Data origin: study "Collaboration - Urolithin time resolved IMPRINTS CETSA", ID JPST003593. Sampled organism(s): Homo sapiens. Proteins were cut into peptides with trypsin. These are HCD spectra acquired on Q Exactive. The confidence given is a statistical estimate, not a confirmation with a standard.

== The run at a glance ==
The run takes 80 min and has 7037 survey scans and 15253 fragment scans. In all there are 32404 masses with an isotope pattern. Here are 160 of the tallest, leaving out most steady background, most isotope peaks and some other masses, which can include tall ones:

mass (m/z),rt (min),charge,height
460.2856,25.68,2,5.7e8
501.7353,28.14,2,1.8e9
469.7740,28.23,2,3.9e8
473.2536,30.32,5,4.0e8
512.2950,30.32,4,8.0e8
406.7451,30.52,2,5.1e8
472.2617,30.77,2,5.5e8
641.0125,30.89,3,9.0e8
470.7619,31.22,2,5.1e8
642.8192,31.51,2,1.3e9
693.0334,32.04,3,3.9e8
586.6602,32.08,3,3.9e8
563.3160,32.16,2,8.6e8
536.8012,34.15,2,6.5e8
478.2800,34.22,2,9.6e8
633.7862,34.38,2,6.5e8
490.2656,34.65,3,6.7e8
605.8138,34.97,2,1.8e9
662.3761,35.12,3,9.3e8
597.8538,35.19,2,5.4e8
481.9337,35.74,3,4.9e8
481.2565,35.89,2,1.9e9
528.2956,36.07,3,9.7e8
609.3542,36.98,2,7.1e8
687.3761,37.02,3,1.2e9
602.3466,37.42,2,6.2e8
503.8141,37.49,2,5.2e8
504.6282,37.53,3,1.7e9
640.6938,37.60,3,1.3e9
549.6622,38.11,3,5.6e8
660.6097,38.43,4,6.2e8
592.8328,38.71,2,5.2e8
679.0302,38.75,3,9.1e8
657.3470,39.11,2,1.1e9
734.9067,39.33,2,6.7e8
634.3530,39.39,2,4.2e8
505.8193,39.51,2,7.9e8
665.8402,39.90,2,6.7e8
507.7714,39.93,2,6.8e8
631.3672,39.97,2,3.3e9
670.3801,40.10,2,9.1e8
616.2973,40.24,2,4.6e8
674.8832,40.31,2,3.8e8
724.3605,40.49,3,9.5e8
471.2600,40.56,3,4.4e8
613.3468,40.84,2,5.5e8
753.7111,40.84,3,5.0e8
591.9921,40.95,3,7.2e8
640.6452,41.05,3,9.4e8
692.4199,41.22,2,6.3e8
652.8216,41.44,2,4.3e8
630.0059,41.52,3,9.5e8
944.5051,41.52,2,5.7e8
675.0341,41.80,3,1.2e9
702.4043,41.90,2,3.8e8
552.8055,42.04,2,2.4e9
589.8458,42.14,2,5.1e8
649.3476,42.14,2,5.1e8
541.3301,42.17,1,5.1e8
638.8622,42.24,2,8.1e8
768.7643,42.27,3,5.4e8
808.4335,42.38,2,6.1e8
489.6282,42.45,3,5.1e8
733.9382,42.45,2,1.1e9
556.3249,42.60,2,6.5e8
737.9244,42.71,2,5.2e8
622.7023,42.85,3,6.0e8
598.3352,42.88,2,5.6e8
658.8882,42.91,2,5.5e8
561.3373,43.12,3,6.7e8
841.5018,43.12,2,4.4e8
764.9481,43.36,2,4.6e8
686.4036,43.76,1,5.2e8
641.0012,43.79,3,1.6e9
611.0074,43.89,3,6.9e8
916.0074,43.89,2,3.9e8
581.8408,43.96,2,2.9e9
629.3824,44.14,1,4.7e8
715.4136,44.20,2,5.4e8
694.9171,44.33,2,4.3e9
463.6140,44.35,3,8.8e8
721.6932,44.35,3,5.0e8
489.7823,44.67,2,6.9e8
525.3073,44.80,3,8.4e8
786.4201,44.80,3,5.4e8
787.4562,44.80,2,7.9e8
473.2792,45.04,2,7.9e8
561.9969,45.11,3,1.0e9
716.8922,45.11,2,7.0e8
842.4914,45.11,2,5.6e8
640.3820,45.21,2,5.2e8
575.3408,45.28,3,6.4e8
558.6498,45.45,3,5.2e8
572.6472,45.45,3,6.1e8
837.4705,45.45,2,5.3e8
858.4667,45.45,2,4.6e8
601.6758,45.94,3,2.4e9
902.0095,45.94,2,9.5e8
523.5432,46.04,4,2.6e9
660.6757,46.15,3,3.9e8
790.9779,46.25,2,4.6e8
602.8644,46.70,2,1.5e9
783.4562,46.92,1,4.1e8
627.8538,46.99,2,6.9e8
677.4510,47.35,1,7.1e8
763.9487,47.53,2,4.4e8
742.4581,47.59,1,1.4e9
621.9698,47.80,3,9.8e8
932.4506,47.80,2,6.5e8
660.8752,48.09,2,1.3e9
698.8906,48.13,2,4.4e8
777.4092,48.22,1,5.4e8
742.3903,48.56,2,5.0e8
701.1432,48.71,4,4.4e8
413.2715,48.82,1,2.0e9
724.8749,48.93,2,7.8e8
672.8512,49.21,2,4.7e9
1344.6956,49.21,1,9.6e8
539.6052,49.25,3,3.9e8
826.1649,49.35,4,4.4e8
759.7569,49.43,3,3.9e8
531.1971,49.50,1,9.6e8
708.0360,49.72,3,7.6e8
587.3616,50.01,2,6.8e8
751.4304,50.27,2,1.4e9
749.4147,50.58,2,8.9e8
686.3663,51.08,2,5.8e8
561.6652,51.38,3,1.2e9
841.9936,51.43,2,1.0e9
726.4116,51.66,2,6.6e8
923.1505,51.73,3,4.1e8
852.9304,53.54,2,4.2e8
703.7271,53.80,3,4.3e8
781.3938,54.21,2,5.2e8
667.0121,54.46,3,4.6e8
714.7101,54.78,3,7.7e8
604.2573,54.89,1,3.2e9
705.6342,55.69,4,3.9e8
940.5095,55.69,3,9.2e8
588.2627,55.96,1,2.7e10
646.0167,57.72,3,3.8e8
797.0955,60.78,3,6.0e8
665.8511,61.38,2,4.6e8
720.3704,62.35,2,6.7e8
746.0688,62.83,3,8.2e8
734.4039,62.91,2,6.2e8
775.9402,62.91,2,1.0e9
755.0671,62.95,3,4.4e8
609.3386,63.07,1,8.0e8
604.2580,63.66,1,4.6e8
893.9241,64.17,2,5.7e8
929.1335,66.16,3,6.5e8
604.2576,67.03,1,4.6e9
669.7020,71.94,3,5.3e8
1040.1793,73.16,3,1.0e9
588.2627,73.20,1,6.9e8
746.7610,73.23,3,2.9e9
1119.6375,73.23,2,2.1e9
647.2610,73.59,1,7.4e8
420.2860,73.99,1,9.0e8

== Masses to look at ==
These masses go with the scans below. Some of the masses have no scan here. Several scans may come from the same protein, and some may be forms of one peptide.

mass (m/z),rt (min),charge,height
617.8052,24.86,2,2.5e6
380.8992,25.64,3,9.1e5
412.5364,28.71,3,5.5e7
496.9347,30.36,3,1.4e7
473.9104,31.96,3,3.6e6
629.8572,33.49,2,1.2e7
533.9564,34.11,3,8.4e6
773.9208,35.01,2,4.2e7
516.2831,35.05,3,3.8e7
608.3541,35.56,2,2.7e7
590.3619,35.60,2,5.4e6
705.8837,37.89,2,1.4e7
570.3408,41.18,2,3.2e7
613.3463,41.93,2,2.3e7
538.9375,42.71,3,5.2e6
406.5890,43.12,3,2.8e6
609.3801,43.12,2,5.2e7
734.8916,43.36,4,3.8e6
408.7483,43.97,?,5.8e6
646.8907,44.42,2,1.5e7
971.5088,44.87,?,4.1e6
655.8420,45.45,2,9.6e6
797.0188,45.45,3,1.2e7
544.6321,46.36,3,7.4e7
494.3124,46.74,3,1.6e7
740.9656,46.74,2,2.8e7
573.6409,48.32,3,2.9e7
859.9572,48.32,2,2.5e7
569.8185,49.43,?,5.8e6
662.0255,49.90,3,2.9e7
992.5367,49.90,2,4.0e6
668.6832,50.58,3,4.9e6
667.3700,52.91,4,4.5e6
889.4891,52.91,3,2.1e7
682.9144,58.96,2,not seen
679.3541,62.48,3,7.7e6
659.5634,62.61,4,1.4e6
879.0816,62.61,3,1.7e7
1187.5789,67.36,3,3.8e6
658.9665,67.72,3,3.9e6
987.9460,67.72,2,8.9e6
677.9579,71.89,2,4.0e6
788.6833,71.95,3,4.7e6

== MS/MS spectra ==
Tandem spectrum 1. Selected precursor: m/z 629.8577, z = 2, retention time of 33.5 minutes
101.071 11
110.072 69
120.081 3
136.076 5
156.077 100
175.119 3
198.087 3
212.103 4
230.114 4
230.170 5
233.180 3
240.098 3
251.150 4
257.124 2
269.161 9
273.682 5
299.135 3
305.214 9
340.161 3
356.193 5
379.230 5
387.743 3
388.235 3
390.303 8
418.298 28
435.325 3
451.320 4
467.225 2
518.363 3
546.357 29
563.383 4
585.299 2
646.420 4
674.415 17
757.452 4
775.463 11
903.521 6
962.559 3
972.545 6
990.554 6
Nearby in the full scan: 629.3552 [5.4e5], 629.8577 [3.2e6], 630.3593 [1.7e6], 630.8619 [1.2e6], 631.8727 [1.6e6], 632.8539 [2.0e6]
Candidate sequences:
  (tmtpro)-LQQTQSLH (99%)
Peak identities:
101.071  immonium Q
110.072  immonium H
156.077  y1
212.103  int. QT-H2O
230.114  int. QT
251.150  y2-H2O
257.124  int. QQ
269.161  y2
305.214  tag ion
356.193  y3
390.303  a1
418.298  b1
467.225  y4-NH3
518.363  a2
546.357  b2
585.299  y5
646.420  a3
674.415  b3
757.452  b4-H2O
775.463  b4
903.521  b5
962.559  a6
972.545  b6-H2O
990.554  b6

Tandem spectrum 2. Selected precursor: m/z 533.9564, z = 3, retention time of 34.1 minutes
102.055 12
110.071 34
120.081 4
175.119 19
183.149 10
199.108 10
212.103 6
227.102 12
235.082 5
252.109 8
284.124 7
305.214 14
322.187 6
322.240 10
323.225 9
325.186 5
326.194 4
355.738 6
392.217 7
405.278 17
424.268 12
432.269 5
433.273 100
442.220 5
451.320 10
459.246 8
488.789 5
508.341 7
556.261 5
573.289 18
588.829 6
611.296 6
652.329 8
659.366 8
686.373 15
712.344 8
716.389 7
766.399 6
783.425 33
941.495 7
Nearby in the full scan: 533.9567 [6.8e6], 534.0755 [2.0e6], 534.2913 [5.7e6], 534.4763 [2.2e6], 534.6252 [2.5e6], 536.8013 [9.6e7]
Candidate sequences:
  (tmtpro)-QPEGTPLNHFR (99%)
Peak identities:
102.055  immonium E
110.071  immonium H
120.081  immonium F
175.119  y1
199.108  int. TP
227.102  int. PE
252.109  int. NH
284.124  int. PEG
305.214  tag ion
322.187  y2
325.186  int. PLN
392.217  y6++
405.278  a1
433.273  b1
442.220  y3-NH3
459.246  y3
556.261  y4-NH3
573.289  y4
659.366  b3
686.373  y5
716.389  b4
766.399  y6-NH3
783.425  y6
941.495  y8

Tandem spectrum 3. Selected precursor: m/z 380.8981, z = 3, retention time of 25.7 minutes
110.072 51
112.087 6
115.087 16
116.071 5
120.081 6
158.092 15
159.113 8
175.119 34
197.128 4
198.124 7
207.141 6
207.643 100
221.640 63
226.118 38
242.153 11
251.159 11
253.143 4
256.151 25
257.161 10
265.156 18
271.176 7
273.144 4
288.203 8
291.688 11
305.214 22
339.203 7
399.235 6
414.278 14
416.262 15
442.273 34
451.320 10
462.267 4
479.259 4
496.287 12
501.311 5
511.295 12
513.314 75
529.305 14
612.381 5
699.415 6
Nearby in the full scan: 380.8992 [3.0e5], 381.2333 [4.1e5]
Candidate sequences:
  (tmtpro)-HSVPQIR (99%)
Peak identities:
110.072  immonium H
112.087  immonium R-NH3
158.092  y1-NH3
175.119  y1
197.128  int. VP
198.124  int. PQ-CO
221.640  b1++
226.118  int. PQ
256.151  b2-H2O++
257.161  y4++
265.156  b2++
271.176  y2-NH3
288.203  y2
305.214  tag ion
339.203  int. PQI
399.235  y3-NH3
414.278  a1
416.262  y3
442.273  b1
496.287  y4-NH3
501.311  a2
511.295  b2-H2O
513.314  y4
529.305  b2
612.381  y5
699.415  y6

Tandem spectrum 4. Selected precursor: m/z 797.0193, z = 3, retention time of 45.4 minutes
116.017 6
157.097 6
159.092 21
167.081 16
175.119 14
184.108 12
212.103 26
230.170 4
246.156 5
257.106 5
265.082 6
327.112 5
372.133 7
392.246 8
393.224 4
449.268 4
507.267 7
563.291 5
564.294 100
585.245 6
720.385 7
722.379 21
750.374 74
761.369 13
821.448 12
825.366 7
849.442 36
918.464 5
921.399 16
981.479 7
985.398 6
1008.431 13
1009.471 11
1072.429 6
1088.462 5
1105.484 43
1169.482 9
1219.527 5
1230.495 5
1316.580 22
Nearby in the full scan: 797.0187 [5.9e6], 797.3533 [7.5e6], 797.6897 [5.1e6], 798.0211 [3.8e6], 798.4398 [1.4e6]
Candidate sequences:
  (tmtpro)-SGDWVC(cam)PNPSC(cam)GNM(ox)NFAR (99%)
Peak identities:
159.092  immonium W
175.119  y1
184.108  int. PN-CO
212.103  int. PN
246.156  y2
372.133  int. C(cam)PN
392.246  b1
393.224  y3
449.268  b2
507.267  y4
564.294  b3
585.245  y10++
722.379  a4
750.374  b4
761.369  y7-CH4SO
821.448  a5
825.366  y7
849.442  b5
921.399  y8-CH4SO
981.479  a6
985.398  y8
1008.431  y9-CH4SO
1009.471  b6
1072.429  y9
1105.484  y10-CH4SO
1169.482  y10
1219.527  y11-CH4SO
1316.580  y12-CH4SO

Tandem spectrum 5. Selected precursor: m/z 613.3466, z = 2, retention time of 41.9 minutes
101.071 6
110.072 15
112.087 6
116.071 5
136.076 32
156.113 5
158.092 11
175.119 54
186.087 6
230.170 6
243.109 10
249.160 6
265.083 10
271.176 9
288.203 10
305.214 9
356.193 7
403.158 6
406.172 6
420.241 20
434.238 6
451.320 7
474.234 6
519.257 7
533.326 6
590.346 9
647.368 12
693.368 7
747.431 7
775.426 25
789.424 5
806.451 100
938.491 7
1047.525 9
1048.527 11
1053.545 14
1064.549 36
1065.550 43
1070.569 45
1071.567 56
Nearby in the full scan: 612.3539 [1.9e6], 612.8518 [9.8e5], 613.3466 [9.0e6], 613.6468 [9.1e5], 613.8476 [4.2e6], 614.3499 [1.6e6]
Candidate sequences:
  (tmtpro)-DLGGQYLR (99%)
Peak identities:
101.071  immonium Q
112.087  immonium R-NH3
136.076  immonium Y
158.092  y1-NH3
175.119  y1
186.087  int. GQ
243.109  int. GGQ
271.176  y2-NH3
288.203  y2
305.214  tag ion
356.193  int. LGGQ
406.172  int. GGQY
420.241  b1
434.238  y3-NH3
533.326  b2
590.346  b3
647.368  b4
693.368  y6
747.431  a5
775.426  b5
789.424  y7-NH3
806.451  y7
938.491  b6

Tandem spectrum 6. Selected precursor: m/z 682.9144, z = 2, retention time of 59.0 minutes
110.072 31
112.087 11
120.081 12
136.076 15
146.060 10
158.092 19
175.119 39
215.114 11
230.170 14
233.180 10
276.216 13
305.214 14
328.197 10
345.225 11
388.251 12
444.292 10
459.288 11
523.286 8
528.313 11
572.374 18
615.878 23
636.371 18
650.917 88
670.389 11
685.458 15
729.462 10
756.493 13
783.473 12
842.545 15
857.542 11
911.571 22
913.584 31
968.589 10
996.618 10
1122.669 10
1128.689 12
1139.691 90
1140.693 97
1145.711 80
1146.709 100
Candidate sequences:
  (tmtpro)-M(ox)ALLATVLGR (99%)
Peak identities:
112.087  immonium R-NH3
158.092  y1-NH3
175.119  y1
215.114  y2-NH3
305.214  tag ion
328.197  y3-NH3
345.225  y3
444.292  y4
459.288  b2-CH4SO
523.286  b2
528.313  y5-NH3
572.374  b3-CH4SO
636.371  b3
650.917  precursor-CH4SO++
685.458  b4-CH4SO
729.462  y7
756.493  b5-CH4SO
842.545  y8
857.542  b6-CH4SO
913.584  y9

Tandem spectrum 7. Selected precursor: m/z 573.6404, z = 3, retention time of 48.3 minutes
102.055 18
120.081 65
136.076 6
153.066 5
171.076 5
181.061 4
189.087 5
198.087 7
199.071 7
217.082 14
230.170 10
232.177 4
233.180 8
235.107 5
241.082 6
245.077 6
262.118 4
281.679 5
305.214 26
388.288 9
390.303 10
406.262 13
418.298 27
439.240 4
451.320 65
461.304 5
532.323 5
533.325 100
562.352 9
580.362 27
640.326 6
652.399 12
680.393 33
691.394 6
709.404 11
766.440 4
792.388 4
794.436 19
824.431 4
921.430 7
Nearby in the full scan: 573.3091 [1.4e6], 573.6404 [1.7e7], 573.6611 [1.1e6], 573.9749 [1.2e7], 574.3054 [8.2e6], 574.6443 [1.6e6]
Candidate sequences:
  (tmtpro)-LDFNTDEEK(tmtpro) (99%)
Peak identities:
102.055  immonium E
120.081  immonium F
189.087  int. TD-CO
199.071  int. TD-H2O
217.082  int. TD
245.077  int. DE
262.118  int. FN
281.679  y2-H2O++
305.214  tag ion
390.303  a1
418.298  b1
451.320  y1
533.325  b2
562.352  y2-H2O
580.362  y2
652.399  a3
680.393  b3
691.394  y3-H2O
709.404  y3
766.440  a4
794.436  b4
824.431  y4

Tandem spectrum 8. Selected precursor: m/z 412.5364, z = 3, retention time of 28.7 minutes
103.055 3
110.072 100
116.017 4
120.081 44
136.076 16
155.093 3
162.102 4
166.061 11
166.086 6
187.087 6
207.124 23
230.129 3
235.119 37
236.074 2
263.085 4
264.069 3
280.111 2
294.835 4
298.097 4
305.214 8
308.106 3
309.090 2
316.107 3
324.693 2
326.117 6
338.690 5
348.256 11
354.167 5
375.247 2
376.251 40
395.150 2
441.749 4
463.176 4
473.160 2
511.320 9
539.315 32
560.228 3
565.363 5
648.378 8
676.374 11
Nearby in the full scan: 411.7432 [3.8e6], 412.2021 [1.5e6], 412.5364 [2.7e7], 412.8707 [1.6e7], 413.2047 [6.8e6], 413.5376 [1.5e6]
Candidate sequences:
  (tmtpro)-AYHPHC(cam)F (99%)
Peak identities:
110.072  immonium H
120.081  immonium F
136.076  immonium Y
166.086  y1
207.124  int. HP-CO
235.119  int. HP
298.097  int. HC(cam)
305.214  tag ion
308.106  y2-H2O
326.117  y2
338.690  b3++
348.256  a1
376.251  b1
395.150  int. PHC(cam)
463.176  y3
511.320  a2
539.315  b2
560.228  y4
648.378  a3
676.374  b3

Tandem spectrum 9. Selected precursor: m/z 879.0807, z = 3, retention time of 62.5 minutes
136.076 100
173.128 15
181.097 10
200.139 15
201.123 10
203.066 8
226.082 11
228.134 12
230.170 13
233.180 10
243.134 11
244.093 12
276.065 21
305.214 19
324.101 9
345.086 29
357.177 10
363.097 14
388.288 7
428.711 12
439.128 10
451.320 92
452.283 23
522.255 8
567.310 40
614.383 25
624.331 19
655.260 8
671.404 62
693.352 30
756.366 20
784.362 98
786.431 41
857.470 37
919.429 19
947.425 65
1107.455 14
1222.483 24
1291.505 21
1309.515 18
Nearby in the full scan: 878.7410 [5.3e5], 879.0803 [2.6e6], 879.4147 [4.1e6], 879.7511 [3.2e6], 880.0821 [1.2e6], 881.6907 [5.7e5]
Candidate sequences:
  (tmtpro)-FDGC(cam)YC(cam)DSLENLADGYK(tmtpro) (99%)
Peak identities:
136.076  immonium Y
173.128  int. SL-CO
200.139  int. NL-CO
201.123  int. SL
203.066  int. DS
226.082  int. EN-H2O
228.134  int. NL
243.134  int. LE
244.093  int. EN
276.065  int. C(cam)D
305.214  tag ion
324.101  int. C(cam)Y
345.086  int. C(cam)DS-H2O
357.177  int. LEN
363.097  int. C(cam)DS
439.128  int. YC(cam)D
451.320  y1
452.283  b1
567.310  b2
614.383  y2
624.331  b3
671.404  y3
756.366  a4
784.362  b4
786.431  y4
857.470  y5
919.429  a5
947.425  b5
1107.455  b6
1222.483  b7
1291.505  b8-H2O
1309.515  b8

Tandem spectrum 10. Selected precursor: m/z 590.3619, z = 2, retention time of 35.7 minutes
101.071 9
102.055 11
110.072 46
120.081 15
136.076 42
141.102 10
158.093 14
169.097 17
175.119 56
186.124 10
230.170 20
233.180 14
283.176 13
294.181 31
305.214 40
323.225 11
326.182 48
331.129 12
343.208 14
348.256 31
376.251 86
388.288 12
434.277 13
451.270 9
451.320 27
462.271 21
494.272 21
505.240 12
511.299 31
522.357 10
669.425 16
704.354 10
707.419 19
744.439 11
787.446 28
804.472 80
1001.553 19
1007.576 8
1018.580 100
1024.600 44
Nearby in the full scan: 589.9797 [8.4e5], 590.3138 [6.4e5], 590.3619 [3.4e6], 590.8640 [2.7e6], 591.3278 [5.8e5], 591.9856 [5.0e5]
Candidate sequences:
  (tmtpro)-APPVPAPAR (99%)
Peak identities:
141.102  int. PA-CO
158.093  y1-NH3
169.097  int. PA
175.119  y1
294.181  int. PPV
305.214  tag ion
326.182  y3-NH3
343.208  y3
348.256  a1
376.251  b1
462.271  int. PPVPA
494.272  y5-NH3
511.299  y5
669.425  b4
707.419  y7
787.446  y8-NH3
804.472  y8

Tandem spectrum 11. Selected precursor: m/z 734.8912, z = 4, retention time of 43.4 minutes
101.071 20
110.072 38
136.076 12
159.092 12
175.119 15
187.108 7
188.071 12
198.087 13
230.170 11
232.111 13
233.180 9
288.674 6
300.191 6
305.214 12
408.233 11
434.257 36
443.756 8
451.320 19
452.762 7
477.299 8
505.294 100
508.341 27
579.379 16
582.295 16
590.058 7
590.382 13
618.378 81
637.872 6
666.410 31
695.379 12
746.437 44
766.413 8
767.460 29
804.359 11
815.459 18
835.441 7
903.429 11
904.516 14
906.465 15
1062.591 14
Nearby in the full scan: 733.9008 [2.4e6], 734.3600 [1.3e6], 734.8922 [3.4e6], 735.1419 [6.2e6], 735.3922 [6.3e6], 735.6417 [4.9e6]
Candidate sequences:
  (tmtpro)-EAIQC(cam)VDNNQSVLVSAHTSAGK(tmtpro) (99%)
Peak identities:
101.071  immonium Q
110.072  immonium H
187.108  int. SV
300.191  int. SVL
305.214  tag ion
434.257  b1
443.756  y6-H2O++
451.320  y1
452.762  y6++
477.299  a2
505.294  b2
508.341  y2
579.379  y3
590.382  a3
618.378  b3
637.872  y10++
666.410  y4
746.437  b4
767.460  y5
904.516  y6
906.465  b5
1062.591  y8

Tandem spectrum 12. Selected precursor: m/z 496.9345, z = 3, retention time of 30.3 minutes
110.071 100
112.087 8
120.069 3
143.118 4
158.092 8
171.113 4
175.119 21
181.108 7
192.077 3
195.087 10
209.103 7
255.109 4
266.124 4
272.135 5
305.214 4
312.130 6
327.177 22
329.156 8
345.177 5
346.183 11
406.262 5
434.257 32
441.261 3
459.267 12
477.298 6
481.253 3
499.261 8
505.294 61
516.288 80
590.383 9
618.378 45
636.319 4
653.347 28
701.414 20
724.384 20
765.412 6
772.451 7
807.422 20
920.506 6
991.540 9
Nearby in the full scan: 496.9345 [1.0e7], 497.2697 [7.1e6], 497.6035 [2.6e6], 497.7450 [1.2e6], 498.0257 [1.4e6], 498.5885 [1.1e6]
Candidate sequences:
  (tmtpro)-EALM(ox)AHGLGNR (99%)
Peak identities:
110.071  immonium H
112.087  immonium R-NH3
143.118  int. GL-CO
158.092  y1-NH3
171.113  int. GL
175.119  y1
181.108  int. AH-CO
195.087  int. HG
209.103  int. AH
266.124  int. AHG
272.135  y2-NH3
305.214  tag ion
327.177  y6++
329.156  y3-NH3
346.183  y3
406.262  a1
434.257  b1
459.267  y4
477.298  a2
499.261  y5-NH3
505.294  b2
516.288  y5
590.383  a3
618.378  b3
636.319  y6-NH3
653.347  y6
701.414  b4-CH4SO
724.384  y7
765.412  b4
772.451  b5-CH4SO
807.422  y8-CH4SO
920.506  y9-CH4SO
991.540  y10-CH4SO

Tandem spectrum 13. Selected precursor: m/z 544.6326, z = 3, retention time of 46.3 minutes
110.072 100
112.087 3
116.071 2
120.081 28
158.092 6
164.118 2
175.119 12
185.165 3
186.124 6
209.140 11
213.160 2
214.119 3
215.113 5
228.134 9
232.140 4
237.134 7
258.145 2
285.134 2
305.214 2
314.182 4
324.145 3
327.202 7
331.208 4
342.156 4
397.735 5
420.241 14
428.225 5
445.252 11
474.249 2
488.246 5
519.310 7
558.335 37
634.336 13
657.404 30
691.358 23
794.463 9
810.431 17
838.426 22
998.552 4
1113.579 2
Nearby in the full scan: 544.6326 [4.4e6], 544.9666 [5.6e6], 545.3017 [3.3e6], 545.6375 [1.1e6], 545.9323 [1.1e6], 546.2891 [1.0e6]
Candidate sequences:
  (tmtpro)-DVDGFHVINVGR (99%)
Peak identities:
110.072  immonium H
112.087  immonium R-NH3
120.081  immonium F
158.092  y1-NH3
175.119  y1
185.165  int. VI-CO
186.124  int. NV-CO
209.140  int. HV-CO
213.160  int. VI
214.119  int. NV
215.113  y2-NH3
228.134  int. IN
232.140  y2
237.134  int. HV
285.134  int. FH
305.214  tag ion
314.182  y3-NH3
327.202  int. VIN
331.208  y3
342.156  int. GFH
397.735  y7++
420.241  b1
428.225  y4-NH3
445.252  y4
488.246  b6++
519.310  b2
558.335  y5
634.336  b3
657.404  y6
691.358  b4
794.463  y7
810.431  a5
838.426  b5
998.552  y9
1113.579  y10

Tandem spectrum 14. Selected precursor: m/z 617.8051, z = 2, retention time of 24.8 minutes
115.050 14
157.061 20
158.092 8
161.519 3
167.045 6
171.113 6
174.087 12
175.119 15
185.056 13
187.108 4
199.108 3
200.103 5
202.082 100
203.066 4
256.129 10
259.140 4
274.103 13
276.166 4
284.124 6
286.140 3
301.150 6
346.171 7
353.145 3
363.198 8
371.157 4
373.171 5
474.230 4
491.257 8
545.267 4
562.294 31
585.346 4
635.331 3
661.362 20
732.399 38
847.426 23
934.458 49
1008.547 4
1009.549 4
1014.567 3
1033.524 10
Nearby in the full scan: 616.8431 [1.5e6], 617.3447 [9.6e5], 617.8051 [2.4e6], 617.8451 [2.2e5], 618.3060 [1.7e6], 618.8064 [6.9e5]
Candidate sequences: no peptide assigned

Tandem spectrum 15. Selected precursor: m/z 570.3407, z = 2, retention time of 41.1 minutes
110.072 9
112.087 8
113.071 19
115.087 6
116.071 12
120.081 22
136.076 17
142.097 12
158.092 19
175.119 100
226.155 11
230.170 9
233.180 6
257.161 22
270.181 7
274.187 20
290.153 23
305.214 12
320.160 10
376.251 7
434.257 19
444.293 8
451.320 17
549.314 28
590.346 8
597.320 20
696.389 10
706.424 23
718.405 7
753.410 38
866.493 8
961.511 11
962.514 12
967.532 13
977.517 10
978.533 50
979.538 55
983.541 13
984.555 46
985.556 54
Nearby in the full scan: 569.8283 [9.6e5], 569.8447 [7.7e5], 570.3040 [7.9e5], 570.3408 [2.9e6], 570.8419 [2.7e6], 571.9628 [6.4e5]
Candidate sequences:
  (tmtpro)-EYVGIVR (99%)
Peak identities:
112.087  immonium R-NH3
136.076  immonium Y
158.092  y1-NH3
175.119  y1
257.161  y2-NH3
270.181  int. VGI
274.187  y2
305.214  tag ion
320.160  int. YVG
434.257  b1
444.293  y4
597.320  b2
696.389  b3
706.424  y6
753.410  b4
866.493  b5

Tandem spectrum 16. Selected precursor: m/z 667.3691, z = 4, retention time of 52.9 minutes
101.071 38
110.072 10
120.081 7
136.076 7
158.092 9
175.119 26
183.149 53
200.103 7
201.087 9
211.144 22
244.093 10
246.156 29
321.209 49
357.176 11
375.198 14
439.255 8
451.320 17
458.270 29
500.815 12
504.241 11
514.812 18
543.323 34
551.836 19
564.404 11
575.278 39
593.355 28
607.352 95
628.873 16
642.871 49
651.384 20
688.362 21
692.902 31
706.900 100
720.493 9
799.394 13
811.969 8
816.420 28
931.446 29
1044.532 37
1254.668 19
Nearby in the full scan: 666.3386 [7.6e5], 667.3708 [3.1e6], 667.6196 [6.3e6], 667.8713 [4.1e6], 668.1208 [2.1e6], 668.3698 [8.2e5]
Candidate sequences:
  (tmtpro)-VGRPSNIGQAQPIIDQLAEEAR (99%)
Peak identities:
101.071  immonium Q
158.092  y1-NH3
175.119  y1
183.149  int. PI-CO
200.103  int. QA
201.087  int. AE
211.144  int. PI
244.093  int. DQ
246.156  y2
357.176  int. IDQ
375.198  y3
439.255  int. PIID
458.270  b6++
504.241  y4
514.812  b7++
543.323  b8++
575.278  y5
607.352  b9++
642.871  b10++
688.362  y6
706.900  b11++
799.394  y7-NH3
811.969  b13++
816.420  y7
931.446  y8
1044.532  y9
1254.668  y11

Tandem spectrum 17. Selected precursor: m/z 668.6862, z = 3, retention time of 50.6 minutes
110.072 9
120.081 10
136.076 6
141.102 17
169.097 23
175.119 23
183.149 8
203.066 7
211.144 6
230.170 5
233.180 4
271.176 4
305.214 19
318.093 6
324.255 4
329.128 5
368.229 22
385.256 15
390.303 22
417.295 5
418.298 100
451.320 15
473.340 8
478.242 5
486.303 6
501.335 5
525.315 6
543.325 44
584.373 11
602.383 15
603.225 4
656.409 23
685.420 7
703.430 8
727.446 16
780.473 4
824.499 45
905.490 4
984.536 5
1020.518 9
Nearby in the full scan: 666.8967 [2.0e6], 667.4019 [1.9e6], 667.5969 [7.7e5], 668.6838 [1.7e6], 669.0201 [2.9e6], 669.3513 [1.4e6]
Candidate sequences:
  (tmtpro)-LPSTSDDC(cam)PAIGTPLR (99%)
Peak identities:
141.102  int. PA-CO
169.097  int. PA
175.119  y1
183.149  int. PL-CO
203.066  int. SD
211.144  int. PL
271.176  y2-NH3
305.214  tag ion
318.093  int. SDD
329.128  int. C(cam)PA
368.229  y3-NH3
385.256  y3
390.303  a1
418.298  b1
486.303  y4
525.315  y5-H2O
543.325  y5
584.373  b3-H2O
602.383  b3
603.225  int. PSTSDD
656.409  y6
685.420  b4-H2O
703.430  b4
727.446  y7
824.499  y8
905.490  b6
984.536  y9
1020.518  b7

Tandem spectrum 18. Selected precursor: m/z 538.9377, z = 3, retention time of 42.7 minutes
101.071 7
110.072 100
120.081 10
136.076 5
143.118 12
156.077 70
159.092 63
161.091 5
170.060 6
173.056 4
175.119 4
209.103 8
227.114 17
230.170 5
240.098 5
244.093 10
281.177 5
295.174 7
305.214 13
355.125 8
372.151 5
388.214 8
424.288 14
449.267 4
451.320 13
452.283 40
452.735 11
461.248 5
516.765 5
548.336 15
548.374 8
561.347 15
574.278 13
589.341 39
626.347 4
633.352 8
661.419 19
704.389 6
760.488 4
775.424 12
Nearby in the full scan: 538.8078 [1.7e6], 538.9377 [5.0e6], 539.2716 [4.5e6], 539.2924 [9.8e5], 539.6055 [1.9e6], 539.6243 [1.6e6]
Candidate sequences:
  (tmtpro)-FHWEQDQIAH (99%)
Peak identities:
101.071  immonium Q
110.072  immonium H
120.081  immonium F
156.077  y1
159.092  immonium W
209.103  y2-H2O
227.114  y2
244.093  int. QD
295.174  b2++
305.214  tag ion
372.151  int. QDQ
388.214  b3++
424.288  a1
452.283  b1
452.735  b4++
516.765  b5++
561.347  a2
574.278  b6++
589.341  b2
775.424  b3

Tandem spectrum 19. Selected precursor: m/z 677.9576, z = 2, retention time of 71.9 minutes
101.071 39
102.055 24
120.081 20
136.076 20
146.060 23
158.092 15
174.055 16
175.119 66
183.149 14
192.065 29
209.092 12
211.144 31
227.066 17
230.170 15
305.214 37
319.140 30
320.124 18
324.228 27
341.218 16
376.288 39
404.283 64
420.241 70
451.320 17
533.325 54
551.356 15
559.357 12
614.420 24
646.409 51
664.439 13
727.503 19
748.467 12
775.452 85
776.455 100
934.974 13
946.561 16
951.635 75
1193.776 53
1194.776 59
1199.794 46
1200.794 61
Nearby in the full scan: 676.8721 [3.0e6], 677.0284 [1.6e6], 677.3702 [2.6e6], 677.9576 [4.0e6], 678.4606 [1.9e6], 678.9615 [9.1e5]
Candidate sequences:
  (tmtpro)-VPLILNLIR (99%)
Peak identities:
158.092  y1-NH3
175.119  y1
305.214  tag ion
324.228  int. PLI
341.218  int. ILN
376.288  a1
404.283  b1
551.356  int. PLILN
614.420  b3
664.439  int. PLILNL
727.503  b4
951.635  y8

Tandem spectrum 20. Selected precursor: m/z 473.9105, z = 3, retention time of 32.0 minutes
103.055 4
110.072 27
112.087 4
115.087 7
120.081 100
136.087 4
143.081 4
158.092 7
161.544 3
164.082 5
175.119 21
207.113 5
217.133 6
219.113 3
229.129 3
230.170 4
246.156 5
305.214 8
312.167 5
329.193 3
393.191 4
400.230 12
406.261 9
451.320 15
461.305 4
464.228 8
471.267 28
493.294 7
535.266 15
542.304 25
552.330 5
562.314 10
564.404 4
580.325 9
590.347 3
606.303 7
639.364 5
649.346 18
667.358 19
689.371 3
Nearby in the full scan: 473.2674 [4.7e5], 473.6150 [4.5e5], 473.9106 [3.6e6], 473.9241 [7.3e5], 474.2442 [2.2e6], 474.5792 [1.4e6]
Candidate sequences:
  (tmtpro)-TSSSFAAAM(ox)AR (99%)
Peak identities:
112.087  immonium R-NH3
115.087  int. AA-CO
120.081  immonium F
143.081  int. AA
158.092  y1-NH3
175.119  y1
219.113  int. FA
229.129  y2-NH3
246.156  y2
305.214  tag ion
329.193  y3-CH4SO
393.191  y3
400.230  y4-CH4SO
406.261  b1
464.228  y4
471.267  y5-CH4SO
493.294  b2
535.266  y5
542.304  y6-CH4SO
552.330  a3
562.314  b3-H2O
580.325  b3
606.303  y6
639.364  a4
649.346  b4-H2O
667.358  b4
689.371  y7-CH4SO

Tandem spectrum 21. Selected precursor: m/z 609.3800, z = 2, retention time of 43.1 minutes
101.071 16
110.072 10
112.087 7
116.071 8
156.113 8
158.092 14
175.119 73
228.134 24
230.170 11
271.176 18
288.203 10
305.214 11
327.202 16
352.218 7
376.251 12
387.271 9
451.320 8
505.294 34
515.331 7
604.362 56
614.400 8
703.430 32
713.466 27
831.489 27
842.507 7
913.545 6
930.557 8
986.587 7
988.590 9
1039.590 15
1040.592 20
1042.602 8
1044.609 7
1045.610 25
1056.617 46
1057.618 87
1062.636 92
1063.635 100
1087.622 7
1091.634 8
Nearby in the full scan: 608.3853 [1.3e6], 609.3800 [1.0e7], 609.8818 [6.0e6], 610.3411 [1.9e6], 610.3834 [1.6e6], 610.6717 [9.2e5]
Candidate sequences:
  (tmtpro)-AEVVQVIR (99%)
Peak identities:
101.071  immonium Q
112.087  immonium R-NH3
158.092  y1-NH3
175.119  y1
271.176  y2-NH3
288.203  y2
305.214  tag ion
327.202  int. VVQ
376.251  b1
387.271  y3
505.294  b2
515.331  y4
604.362  b3
614.400  y5
703.430  b4
713.466  y6
831.489  b5
842.507  y7
930.557  b6

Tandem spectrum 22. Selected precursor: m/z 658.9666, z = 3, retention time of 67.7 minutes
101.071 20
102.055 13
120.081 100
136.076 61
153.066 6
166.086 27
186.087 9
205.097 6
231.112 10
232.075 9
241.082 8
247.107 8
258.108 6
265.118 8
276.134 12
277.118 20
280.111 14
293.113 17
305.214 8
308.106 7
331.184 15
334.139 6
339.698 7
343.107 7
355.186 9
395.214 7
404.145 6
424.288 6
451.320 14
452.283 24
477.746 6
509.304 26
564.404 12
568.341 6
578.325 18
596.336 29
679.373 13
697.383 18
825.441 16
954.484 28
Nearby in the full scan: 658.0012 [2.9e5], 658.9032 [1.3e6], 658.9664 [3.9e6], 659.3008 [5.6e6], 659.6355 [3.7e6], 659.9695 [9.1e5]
Candidate sequences:
  (tmtpro)-FGSTQEYEAC(cam)FGQF (99%)
Peak identities:
101.071  immonium Q
102.055  immonium E
120.081  immonium F
136.076  immonium Y
166.086  y1
186.087  int. GQ
205.097  int. FG
232.075  int. AC(cam)
258.108  int. QE
265.118  int. EY-CO
276.134  y2-H2O
277.118  y2-NH3
280.111  int. C(cam)F-CO
293.113  int. EY
305.214  tag ion
308.106  int. C(cam)F
334.139  y3-NH3
424.288  a1
452.283  b1
509.304  b2
568.341  a3
578.325  b3-H2O
596.336  b3
679.373  b4-H2O
697.383  b4
825.441  b5
954.484  b6

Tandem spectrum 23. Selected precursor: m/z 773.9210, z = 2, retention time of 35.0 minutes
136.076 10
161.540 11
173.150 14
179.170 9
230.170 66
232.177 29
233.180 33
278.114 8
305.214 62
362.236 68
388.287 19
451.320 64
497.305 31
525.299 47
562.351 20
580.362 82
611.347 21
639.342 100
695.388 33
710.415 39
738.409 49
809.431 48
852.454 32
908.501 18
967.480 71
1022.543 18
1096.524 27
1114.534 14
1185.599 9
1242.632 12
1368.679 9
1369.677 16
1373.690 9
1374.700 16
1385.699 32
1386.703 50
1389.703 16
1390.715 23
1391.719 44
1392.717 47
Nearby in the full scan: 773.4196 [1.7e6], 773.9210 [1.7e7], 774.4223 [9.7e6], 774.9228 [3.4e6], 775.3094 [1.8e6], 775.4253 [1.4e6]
Candidate sequences:
  (tmtpro)-GYNVNDEK(tmtpro) (99%)
Peak identities:
136.076  immonium Y
278.114  int. YN
305.214  tag ion
362.236  b1
451.320  y1
497.305  a2
525.299  b2
562.351  y2-H2O
580.362  y2
611.347  a3
639.342  b3
695.388  y3
710.415  a4
738.409  b4
809.431  y4
852.454  b5
908.501  y5
967.480  b6
1022.543  y6
1096.524  b7
1185.599  y7

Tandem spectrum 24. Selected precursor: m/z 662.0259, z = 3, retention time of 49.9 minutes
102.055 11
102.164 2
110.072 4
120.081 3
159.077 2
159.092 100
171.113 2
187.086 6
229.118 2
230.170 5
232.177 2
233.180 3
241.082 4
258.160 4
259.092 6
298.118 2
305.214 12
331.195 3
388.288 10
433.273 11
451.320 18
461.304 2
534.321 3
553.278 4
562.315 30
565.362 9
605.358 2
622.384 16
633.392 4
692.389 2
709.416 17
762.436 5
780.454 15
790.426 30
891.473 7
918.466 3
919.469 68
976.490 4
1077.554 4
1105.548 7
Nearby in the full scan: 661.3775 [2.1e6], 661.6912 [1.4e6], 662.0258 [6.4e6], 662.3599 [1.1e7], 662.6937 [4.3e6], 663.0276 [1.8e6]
Candidate sequences:
  (tmtpro)-QEVEEWVASGNK(tmtpro) (99%)
Peak identities:
102.055  immonium E
159.077  int. AS
159.092  immonium W
171.113  int. VA
229.118  int. EV
241.082  int. EE-H2O
259.092  int. EE
305.214  tag ion
433.273  b1
451.320  y1
534.321  a2
562.315  b2
565.362  y2
605.358  y3-NH3
622.384  y3
633.392  a3
692.389  y4-NH3
709.416  y4
762.436  y5-H2O
780.454  y5
790.426  b4
891.473  a5
919.469  b5
1077.554  a6
1105.548  b6

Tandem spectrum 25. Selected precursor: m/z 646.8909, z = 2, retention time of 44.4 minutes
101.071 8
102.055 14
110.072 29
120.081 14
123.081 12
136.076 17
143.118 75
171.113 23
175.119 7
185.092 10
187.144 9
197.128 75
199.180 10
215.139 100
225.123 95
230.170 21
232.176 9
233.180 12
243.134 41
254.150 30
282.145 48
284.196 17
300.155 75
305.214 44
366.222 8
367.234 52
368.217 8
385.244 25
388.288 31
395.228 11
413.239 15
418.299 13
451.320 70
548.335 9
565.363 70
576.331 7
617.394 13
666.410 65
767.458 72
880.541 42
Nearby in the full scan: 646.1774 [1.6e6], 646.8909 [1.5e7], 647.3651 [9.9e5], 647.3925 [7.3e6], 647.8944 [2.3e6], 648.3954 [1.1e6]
Candidate sequences:
  EIGILTTNK(tmtpro) (99%)
Peak identities:
102.055  a1
143.118  int. IG-CO
171.113  int. IG
215.139  a2
225.123  b2-H2O
243.134  b2
282.145  b3-H2O
284.196  int. IGI
300.155  b3
305.214  tag ion
385.244  a4
395.228  b4-H2O
413.239  b4
451.320  y1
548.335  y2-NH3
565.363  y2
666.410  y3
767.458  y4
880.541  y5

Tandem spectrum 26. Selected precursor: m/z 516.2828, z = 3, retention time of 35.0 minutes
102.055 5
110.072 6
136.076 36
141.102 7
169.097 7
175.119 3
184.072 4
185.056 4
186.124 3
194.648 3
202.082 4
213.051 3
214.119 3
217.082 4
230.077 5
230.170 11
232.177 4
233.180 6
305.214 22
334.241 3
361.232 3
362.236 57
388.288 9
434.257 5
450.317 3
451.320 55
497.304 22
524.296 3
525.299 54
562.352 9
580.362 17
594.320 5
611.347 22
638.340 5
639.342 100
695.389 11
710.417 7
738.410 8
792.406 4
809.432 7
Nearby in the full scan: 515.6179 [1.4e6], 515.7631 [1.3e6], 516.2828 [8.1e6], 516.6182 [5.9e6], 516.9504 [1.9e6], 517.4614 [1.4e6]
The same neutral mass as scan 23, at another charge and at about the same time. Shared peaks include that scan's b1, b2, b3, b4, y1, y2, y3 and y4.
Candidate sequences:
  (tmtpro)-GYNVNDEK(tmtpro) (99%)
Peak identities:
102.055  immonium E
136.076  immonium Y
186.124  int. NV-CO
202.082  int. ND-CO
214.119  int. NV
230.077  int. ND
305.214  tag ion
334.241  a1
362.236  b1
451.320  y1
497.304  a2
525.299  b2
562.352  y2-H2O
580.362  y2
611.347  a3
639.342  b3
695.389  y3
710.417  a4
738.410  b4
792.406  y4-NH3
809.432  y4

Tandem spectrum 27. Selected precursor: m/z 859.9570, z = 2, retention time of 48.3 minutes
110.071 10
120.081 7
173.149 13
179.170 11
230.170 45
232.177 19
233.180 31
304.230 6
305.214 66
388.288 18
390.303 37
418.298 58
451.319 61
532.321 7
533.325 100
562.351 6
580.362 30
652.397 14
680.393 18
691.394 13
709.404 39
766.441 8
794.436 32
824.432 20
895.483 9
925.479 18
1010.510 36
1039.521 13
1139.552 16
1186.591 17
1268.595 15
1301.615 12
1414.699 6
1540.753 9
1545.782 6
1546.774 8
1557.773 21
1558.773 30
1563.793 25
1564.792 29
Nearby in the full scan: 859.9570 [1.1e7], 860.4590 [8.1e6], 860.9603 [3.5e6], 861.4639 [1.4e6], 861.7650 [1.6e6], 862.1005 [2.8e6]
Same neutral mass as scan 7, in a different charge state and at about the same time. Shared peaks include scan 7's b1, b2, b3, b4, y1, y2, y3 and y4.
Candidate sequences:
  (tmtpro)-LDFNTDEEK(tmtpro) (99%)
Peak identities:
120.081  immonium F
305.214  tag ion
390.303  a1
418.298  b1
451.319  y1
533.325  b2
562.351  y2-H2O
580.362  y2
652.397  a3
680.393  b3
691.394  y3-H2O
709.404  y3
766.441  a4
794.436  b4
824.432  y4
895.483  b5
925.479  y5
1010.510  b6
1039.521  y6
1139.552  b7
1186.591  y7
1268.595  b8
1301.615  y8

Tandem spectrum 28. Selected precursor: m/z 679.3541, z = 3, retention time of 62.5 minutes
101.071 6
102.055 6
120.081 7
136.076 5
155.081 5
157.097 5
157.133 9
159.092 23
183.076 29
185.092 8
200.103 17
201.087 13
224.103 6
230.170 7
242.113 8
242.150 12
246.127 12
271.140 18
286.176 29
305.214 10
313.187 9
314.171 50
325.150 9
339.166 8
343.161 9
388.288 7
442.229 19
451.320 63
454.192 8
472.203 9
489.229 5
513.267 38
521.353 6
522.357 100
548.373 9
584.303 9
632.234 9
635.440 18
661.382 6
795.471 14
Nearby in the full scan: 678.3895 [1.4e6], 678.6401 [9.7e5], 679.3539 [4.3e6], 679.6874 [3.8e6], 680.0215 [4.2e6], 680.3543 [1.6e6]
Candidate sequences:
  (ac)-SAIQAAWPSGTEC(cam)IAK(tmtpro) (99%)
Peak identities:
101.071  immonium Q
102.055  a1
157.097  int. PS-CO
159.092  immonium W
183.076  b2-H2O
185.092  int. PS
200.103  int. QA
201.087  b2
224.103  int. PSG-H2O
242.113  int. PSG
242.150  int. IQ
271.140  int. QAA
286.176  a3
305.214  tag ion
313.187  int. AIQ
314.171  b3
343.161  int. PSGT
442.229  b4
451.320  y1
472.203  int. PSGTE
513.267  b5
522.357  y2
584.303  b6
632.234  int. PSGTEC(cam)
635.440  y3
795.471  y4

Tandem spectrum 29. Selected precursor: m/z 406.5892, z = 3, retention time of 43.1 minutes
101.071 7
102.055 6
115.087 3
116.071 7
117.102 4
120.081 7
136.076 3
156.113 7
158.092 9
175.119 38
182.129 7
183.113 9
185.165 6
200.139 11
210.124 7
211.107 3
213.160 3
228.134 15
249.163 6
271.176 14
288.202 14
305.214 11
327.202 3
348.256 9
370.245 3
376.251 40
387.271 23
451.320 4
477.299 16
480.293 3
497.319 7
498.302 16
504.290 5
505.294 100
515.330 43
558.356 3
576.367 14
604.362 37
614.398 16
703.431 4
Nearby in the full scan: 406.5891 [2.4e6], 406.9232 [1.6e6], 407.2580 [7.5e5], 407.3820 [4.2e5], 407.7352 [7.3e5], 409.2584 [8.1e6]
The same neutral mass as scan 21, in a different charge state and at about the same time. The peaks in common include scan 21's b2, b3, b4, y1, y2, y3, y4 and y5.
Candidate sequences:
  (tmtpro)-AEVVQVIR (99%)
Peak identities:
101.071  immonium Q
102.055  immonium E
158.092  y1-NH3
175.119  y1
185.165  int. VI-CO
200.139  int. VQ-CO
213.160  int. VI
228.134  int. VQ
271.176  y2-NH3
288.202  y2
305.214  tag ion
327.202  int. VVQ
348.256  a1
370.245  y3-NH3
376.251  b1
387.271  y3
477.299  a2
497.319  y4-H2O
498.302  y4-NH3
505.294  b2
515.330  y4
576.367  a3
604.362  b3
614.398  y5
703.431  b4

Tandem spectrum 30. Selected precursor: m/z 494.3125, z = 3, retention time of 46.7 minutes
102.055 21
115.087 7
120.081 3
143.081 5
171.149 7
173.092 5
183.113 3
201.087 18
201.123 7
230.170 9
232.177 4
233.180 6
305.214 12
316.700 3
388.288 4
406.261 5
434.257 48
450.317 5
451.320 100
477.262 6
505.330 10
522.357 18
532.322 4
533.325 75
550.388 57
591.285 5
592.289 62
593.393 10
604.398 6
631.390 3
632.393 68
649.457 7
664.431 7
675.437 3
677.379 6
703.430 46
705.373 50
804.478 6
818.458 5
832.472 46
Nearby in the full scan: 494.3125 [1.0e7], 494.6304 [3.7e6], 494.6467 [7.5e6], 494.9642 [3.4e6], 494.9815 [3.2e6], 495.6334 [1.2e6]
Candidate sequences:
  (tmtpro)-EVVAEVVK(tmtpro) (99%)
Peak identities:
102.055  immonium E
173.092  int. AE-CO
201.087  int. AE
305.214  tag ion
406.261  a1
434.257  b1
451.320  y1
505.330  a2
533.325  b2
550.388  y2
604.398  a3
632.393  b3
649.457  y3
675.437  a4
703.430  b4
804.478  a5
832.472  b5

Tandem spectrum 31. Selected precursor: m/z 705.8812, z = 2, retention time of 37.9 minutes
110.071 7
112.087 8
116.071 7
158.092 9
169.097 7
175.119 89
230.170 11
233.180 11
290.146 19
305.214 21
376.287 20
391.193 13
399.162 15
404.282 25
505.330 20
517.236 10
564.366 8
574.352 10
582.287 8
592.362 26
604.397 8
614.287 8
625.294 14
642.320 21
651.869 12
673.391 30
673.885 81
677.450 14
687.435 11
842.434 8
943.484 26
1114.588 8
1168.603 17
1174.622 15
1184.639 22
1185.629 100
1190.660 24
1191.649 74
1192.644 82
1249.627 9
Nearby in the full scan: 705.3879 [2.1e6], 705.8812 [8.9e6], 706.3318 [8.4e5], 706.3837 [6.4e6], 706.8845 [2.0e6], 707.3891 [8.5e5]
Candidate sequences:
  (tmtpro)-VTSLPAM(ox)TDR (99%)
Peak identities:
112.087  immonium R-NH3
158.092  y1-NH3
175.119  y1
290.146  y2
305.214  tag ion
376.287  a1
391.193  y3
404.282  b1
505.330  b2
564.366  a3
574.352  b3-H2O
592.362  b3
642.320  y6-CH4SO
673.885  precursor-CH4SO++
687.435  b4-H2O
842.434  y8-CH4SO
943.484  y9-CH4SO

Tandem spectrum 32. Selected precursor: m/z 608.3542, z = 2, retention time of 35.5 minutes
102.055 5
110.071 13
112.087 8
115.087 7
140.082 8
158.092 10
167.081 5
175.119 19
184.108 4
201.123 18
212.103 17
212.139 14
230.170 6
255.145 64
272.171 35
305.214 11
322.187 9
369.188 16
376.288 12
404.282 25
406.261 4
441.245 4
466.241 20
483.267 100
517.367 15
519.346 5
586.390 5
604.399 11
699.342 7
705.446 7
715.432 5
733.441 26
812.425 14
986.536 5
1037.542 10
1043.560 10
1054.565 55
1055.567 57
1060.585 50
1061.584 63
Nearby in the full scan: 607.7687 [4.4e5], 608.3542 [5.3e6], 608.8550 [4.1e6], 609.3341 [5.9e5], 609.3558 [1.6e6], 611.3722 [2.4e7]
Candidate sequences:
  (tmtpro)-VLSEPNPR (99%)
Peak identities:
102.055  immonium E
112.087  immonium R-NH3
158.092  y1-NH3
175.119  y1
184.108  int. PN-CO
201.123  int. LS
212.103  int. PN
255.145  y2-NH3
272.171  y2
305.214  tag ion
369.188  y3-NH3
376.288  a1
404.282  b1
466.241  y4-NH3
483.267  y4
517.367  b2
586.390  b3-H2O
604.399  b3
699.342  y6
705.446  a4
715.432  b4-H2O
733.441  b4
812.425  y7

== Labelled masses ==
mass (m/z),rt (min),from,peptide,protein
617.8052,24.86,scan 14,unknown,-
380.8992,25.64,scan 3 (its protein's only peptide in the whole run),(tmtpro)-HSVPQIR,LTN1 (rests on one peptide)
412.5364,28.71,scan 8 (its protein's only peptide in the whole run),(tmtpro)-AYHPHC(cam)F,ZYX (or a close relative) (rests on one peptide)
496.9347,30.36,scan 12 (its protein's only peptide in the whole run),(tmtpro)-EALM(ox)AHGLGNR,ALAD (rests on one peptide)
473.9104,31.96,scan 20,(tmtpro)-TSSSFAAAM(ox)AR,CAD
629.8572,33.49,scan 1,(tmtpro)-LQQTQSLH,DFFA
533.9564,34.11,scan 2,(tmtpro)-QPEGTPLNHFR,EDC4
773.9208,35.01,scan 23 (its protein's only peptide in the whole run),(tmtpro)-GYNVNDEK(tmtpro),BASP1 (rests on one peptide)
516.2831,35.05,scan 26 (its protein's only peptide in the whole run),(tmtpro)-GYNVNDEK(tmtpro),BASP1 (rests on one peptide)
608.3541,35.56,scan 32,(tmtpro)-VLSEPNPR,CAD
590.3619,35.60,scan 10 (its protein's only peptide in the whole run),(tmtpro)-APPVPAPAR,CC2D1A (rests on one peptide)
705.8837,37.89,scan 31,(tmtpro)-VTSLPAM(ox)TDR,MED1
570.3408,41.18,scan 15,(tmtpro)-EYVGIVR,DKC1
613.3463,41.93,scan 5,(tmtpro)-DLGGQYLR,PUF60
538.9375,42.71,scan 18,(tmtpro)-FHWEQDQIAH,ABCF2
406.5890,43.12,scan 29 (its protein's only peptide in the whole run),(tmtpro)-AEVVQVIR,CCDC86 (rests on one peptide)
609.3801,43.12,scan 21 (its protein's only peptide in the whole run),(tmtpro)-AEVVQVIR,CCDC86 (rests on one peptide)
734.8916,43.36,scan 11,(tmtpro)-EAIQC(cam)VDNNQSVLVSAHTSAGK(tmtpro),MTREX
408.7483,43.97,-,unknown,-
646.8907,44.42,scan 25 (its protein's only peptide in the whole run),EIGILTTNK(tmtpro),ABI1 (or a close relative) (rests on one peptide)
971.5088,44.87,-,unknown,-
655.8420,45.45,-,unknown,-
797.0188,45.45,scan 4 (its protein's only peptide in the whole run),(tmtpro)-SGDWVC(cam)PNPSC(cam)GNM(ox)NFAR,TAF15 (rests on one peptide)
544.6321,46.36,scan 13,(tmtpro)-DVDGFHVINVGR,MTHFD2
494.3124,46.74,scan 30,(tmtpro)-EVVAEVVK(tmtpro),DKC1
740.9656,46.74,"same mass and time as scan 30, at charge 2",(tmtpro)-EVVAEVVK(tmtpro),DKC1
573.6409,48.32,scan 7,(tmtpro)-LDFNTDEEK(tmtpro),MTREX
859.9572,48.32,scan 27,(tmtpro)-LDFNTDEEK(tmtpro),MTREX
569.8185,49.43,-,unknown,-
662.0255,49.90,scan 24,(tmtpro)-QEVEEWVASGNK(tmtpro),MTHFD2
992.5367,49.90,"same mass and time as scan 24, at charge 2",(tmtpro)-QEVEEWVASGNK(tmtpro),MTHFD2
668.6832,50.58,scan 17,(tmtpro)-LPSTSDDC(cam)PAIGTPLR,MED1
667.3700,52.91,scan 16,(tmtpro)-VGRPSNIGQAQPIIDQLAEEAR,PUF60
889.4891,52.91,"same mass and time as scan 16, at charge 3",(tmtpro)-VGRPSNIGQAQPIIDQLAEEAR,PUF60
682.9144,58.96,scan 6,(tmtpro)-M(ox)ALLATVLGR,CAD
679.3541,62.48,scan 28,(ac)-SAIQAAWPSGTEC(cam)IAK(tmtpro),CSK
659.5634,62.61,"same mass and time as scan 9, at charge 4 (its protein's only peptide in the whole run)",(tmtpro)-FDGC(cam)YC(cam)DSLENLADGYK(tmtpro),GLA (rests on one peptide)
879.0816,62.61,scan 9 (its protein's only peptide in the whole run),(tmtpro)-FDGC(cam)YC(cam)DSLENLADGYK(tmtpro),GLA (rests on one peptide)
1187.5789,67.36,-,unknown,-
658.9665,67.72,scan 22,(tmtpro)-FGSTQEYEAC(cam)FGQF,CAD
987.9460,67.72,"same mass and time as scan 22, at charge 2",(tmtpro)-FGSTQEYEAC(cam)FGQF,CAD
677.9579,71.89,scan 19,(tmtpro)-VPLILNLIR,MED1
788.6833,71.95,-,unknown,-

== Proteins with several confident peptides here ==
- Scans 5 and 16: 2 peptides of Poly(U)-binding-splicing factor PUF60 (PUF60, Q9UHX1). These scans cover residues 202-223 and 291-298 of its 559 residues.
- Scans 6, 20, 22 and 32: 4 peptides of Multifunctional protein CAD (CAD, P27708). These scans cover residues 239-246, 1976-1986, 2152-2165 and 2215-2224 of its 2225 residues.
- Scans 7, 11 and 27: 2 peptides of Exosome RNA helicase MTR4 (MTREX, P42285). These scans cover residues 146-167 and 409-417 of its 1042 residues.
- Scans 13 and 24: 2 peptides of Bifunctional methylenetetrahydrofolate dehydrogenase/cyclohydrolase, mitochondrial (MTHFD2, P13995). These scans cover residues 55-66 and 153-164 of its 350 residues.
- Scans 15 and 30: 2 peptides of H/ACA ribonucleoprotein complex subunit DKC1 (DKC1, O60832). These scans cover residues 152-158 and 426-433 of its 514 residues.
- Scans 17, 19 and 31: 3 peptides of Mediator of RNA polymerase II transcription subunit 1 (MED1, Q15648). These scans cover residues 71-80, 404-412 and 793-808 of its 1581 residues.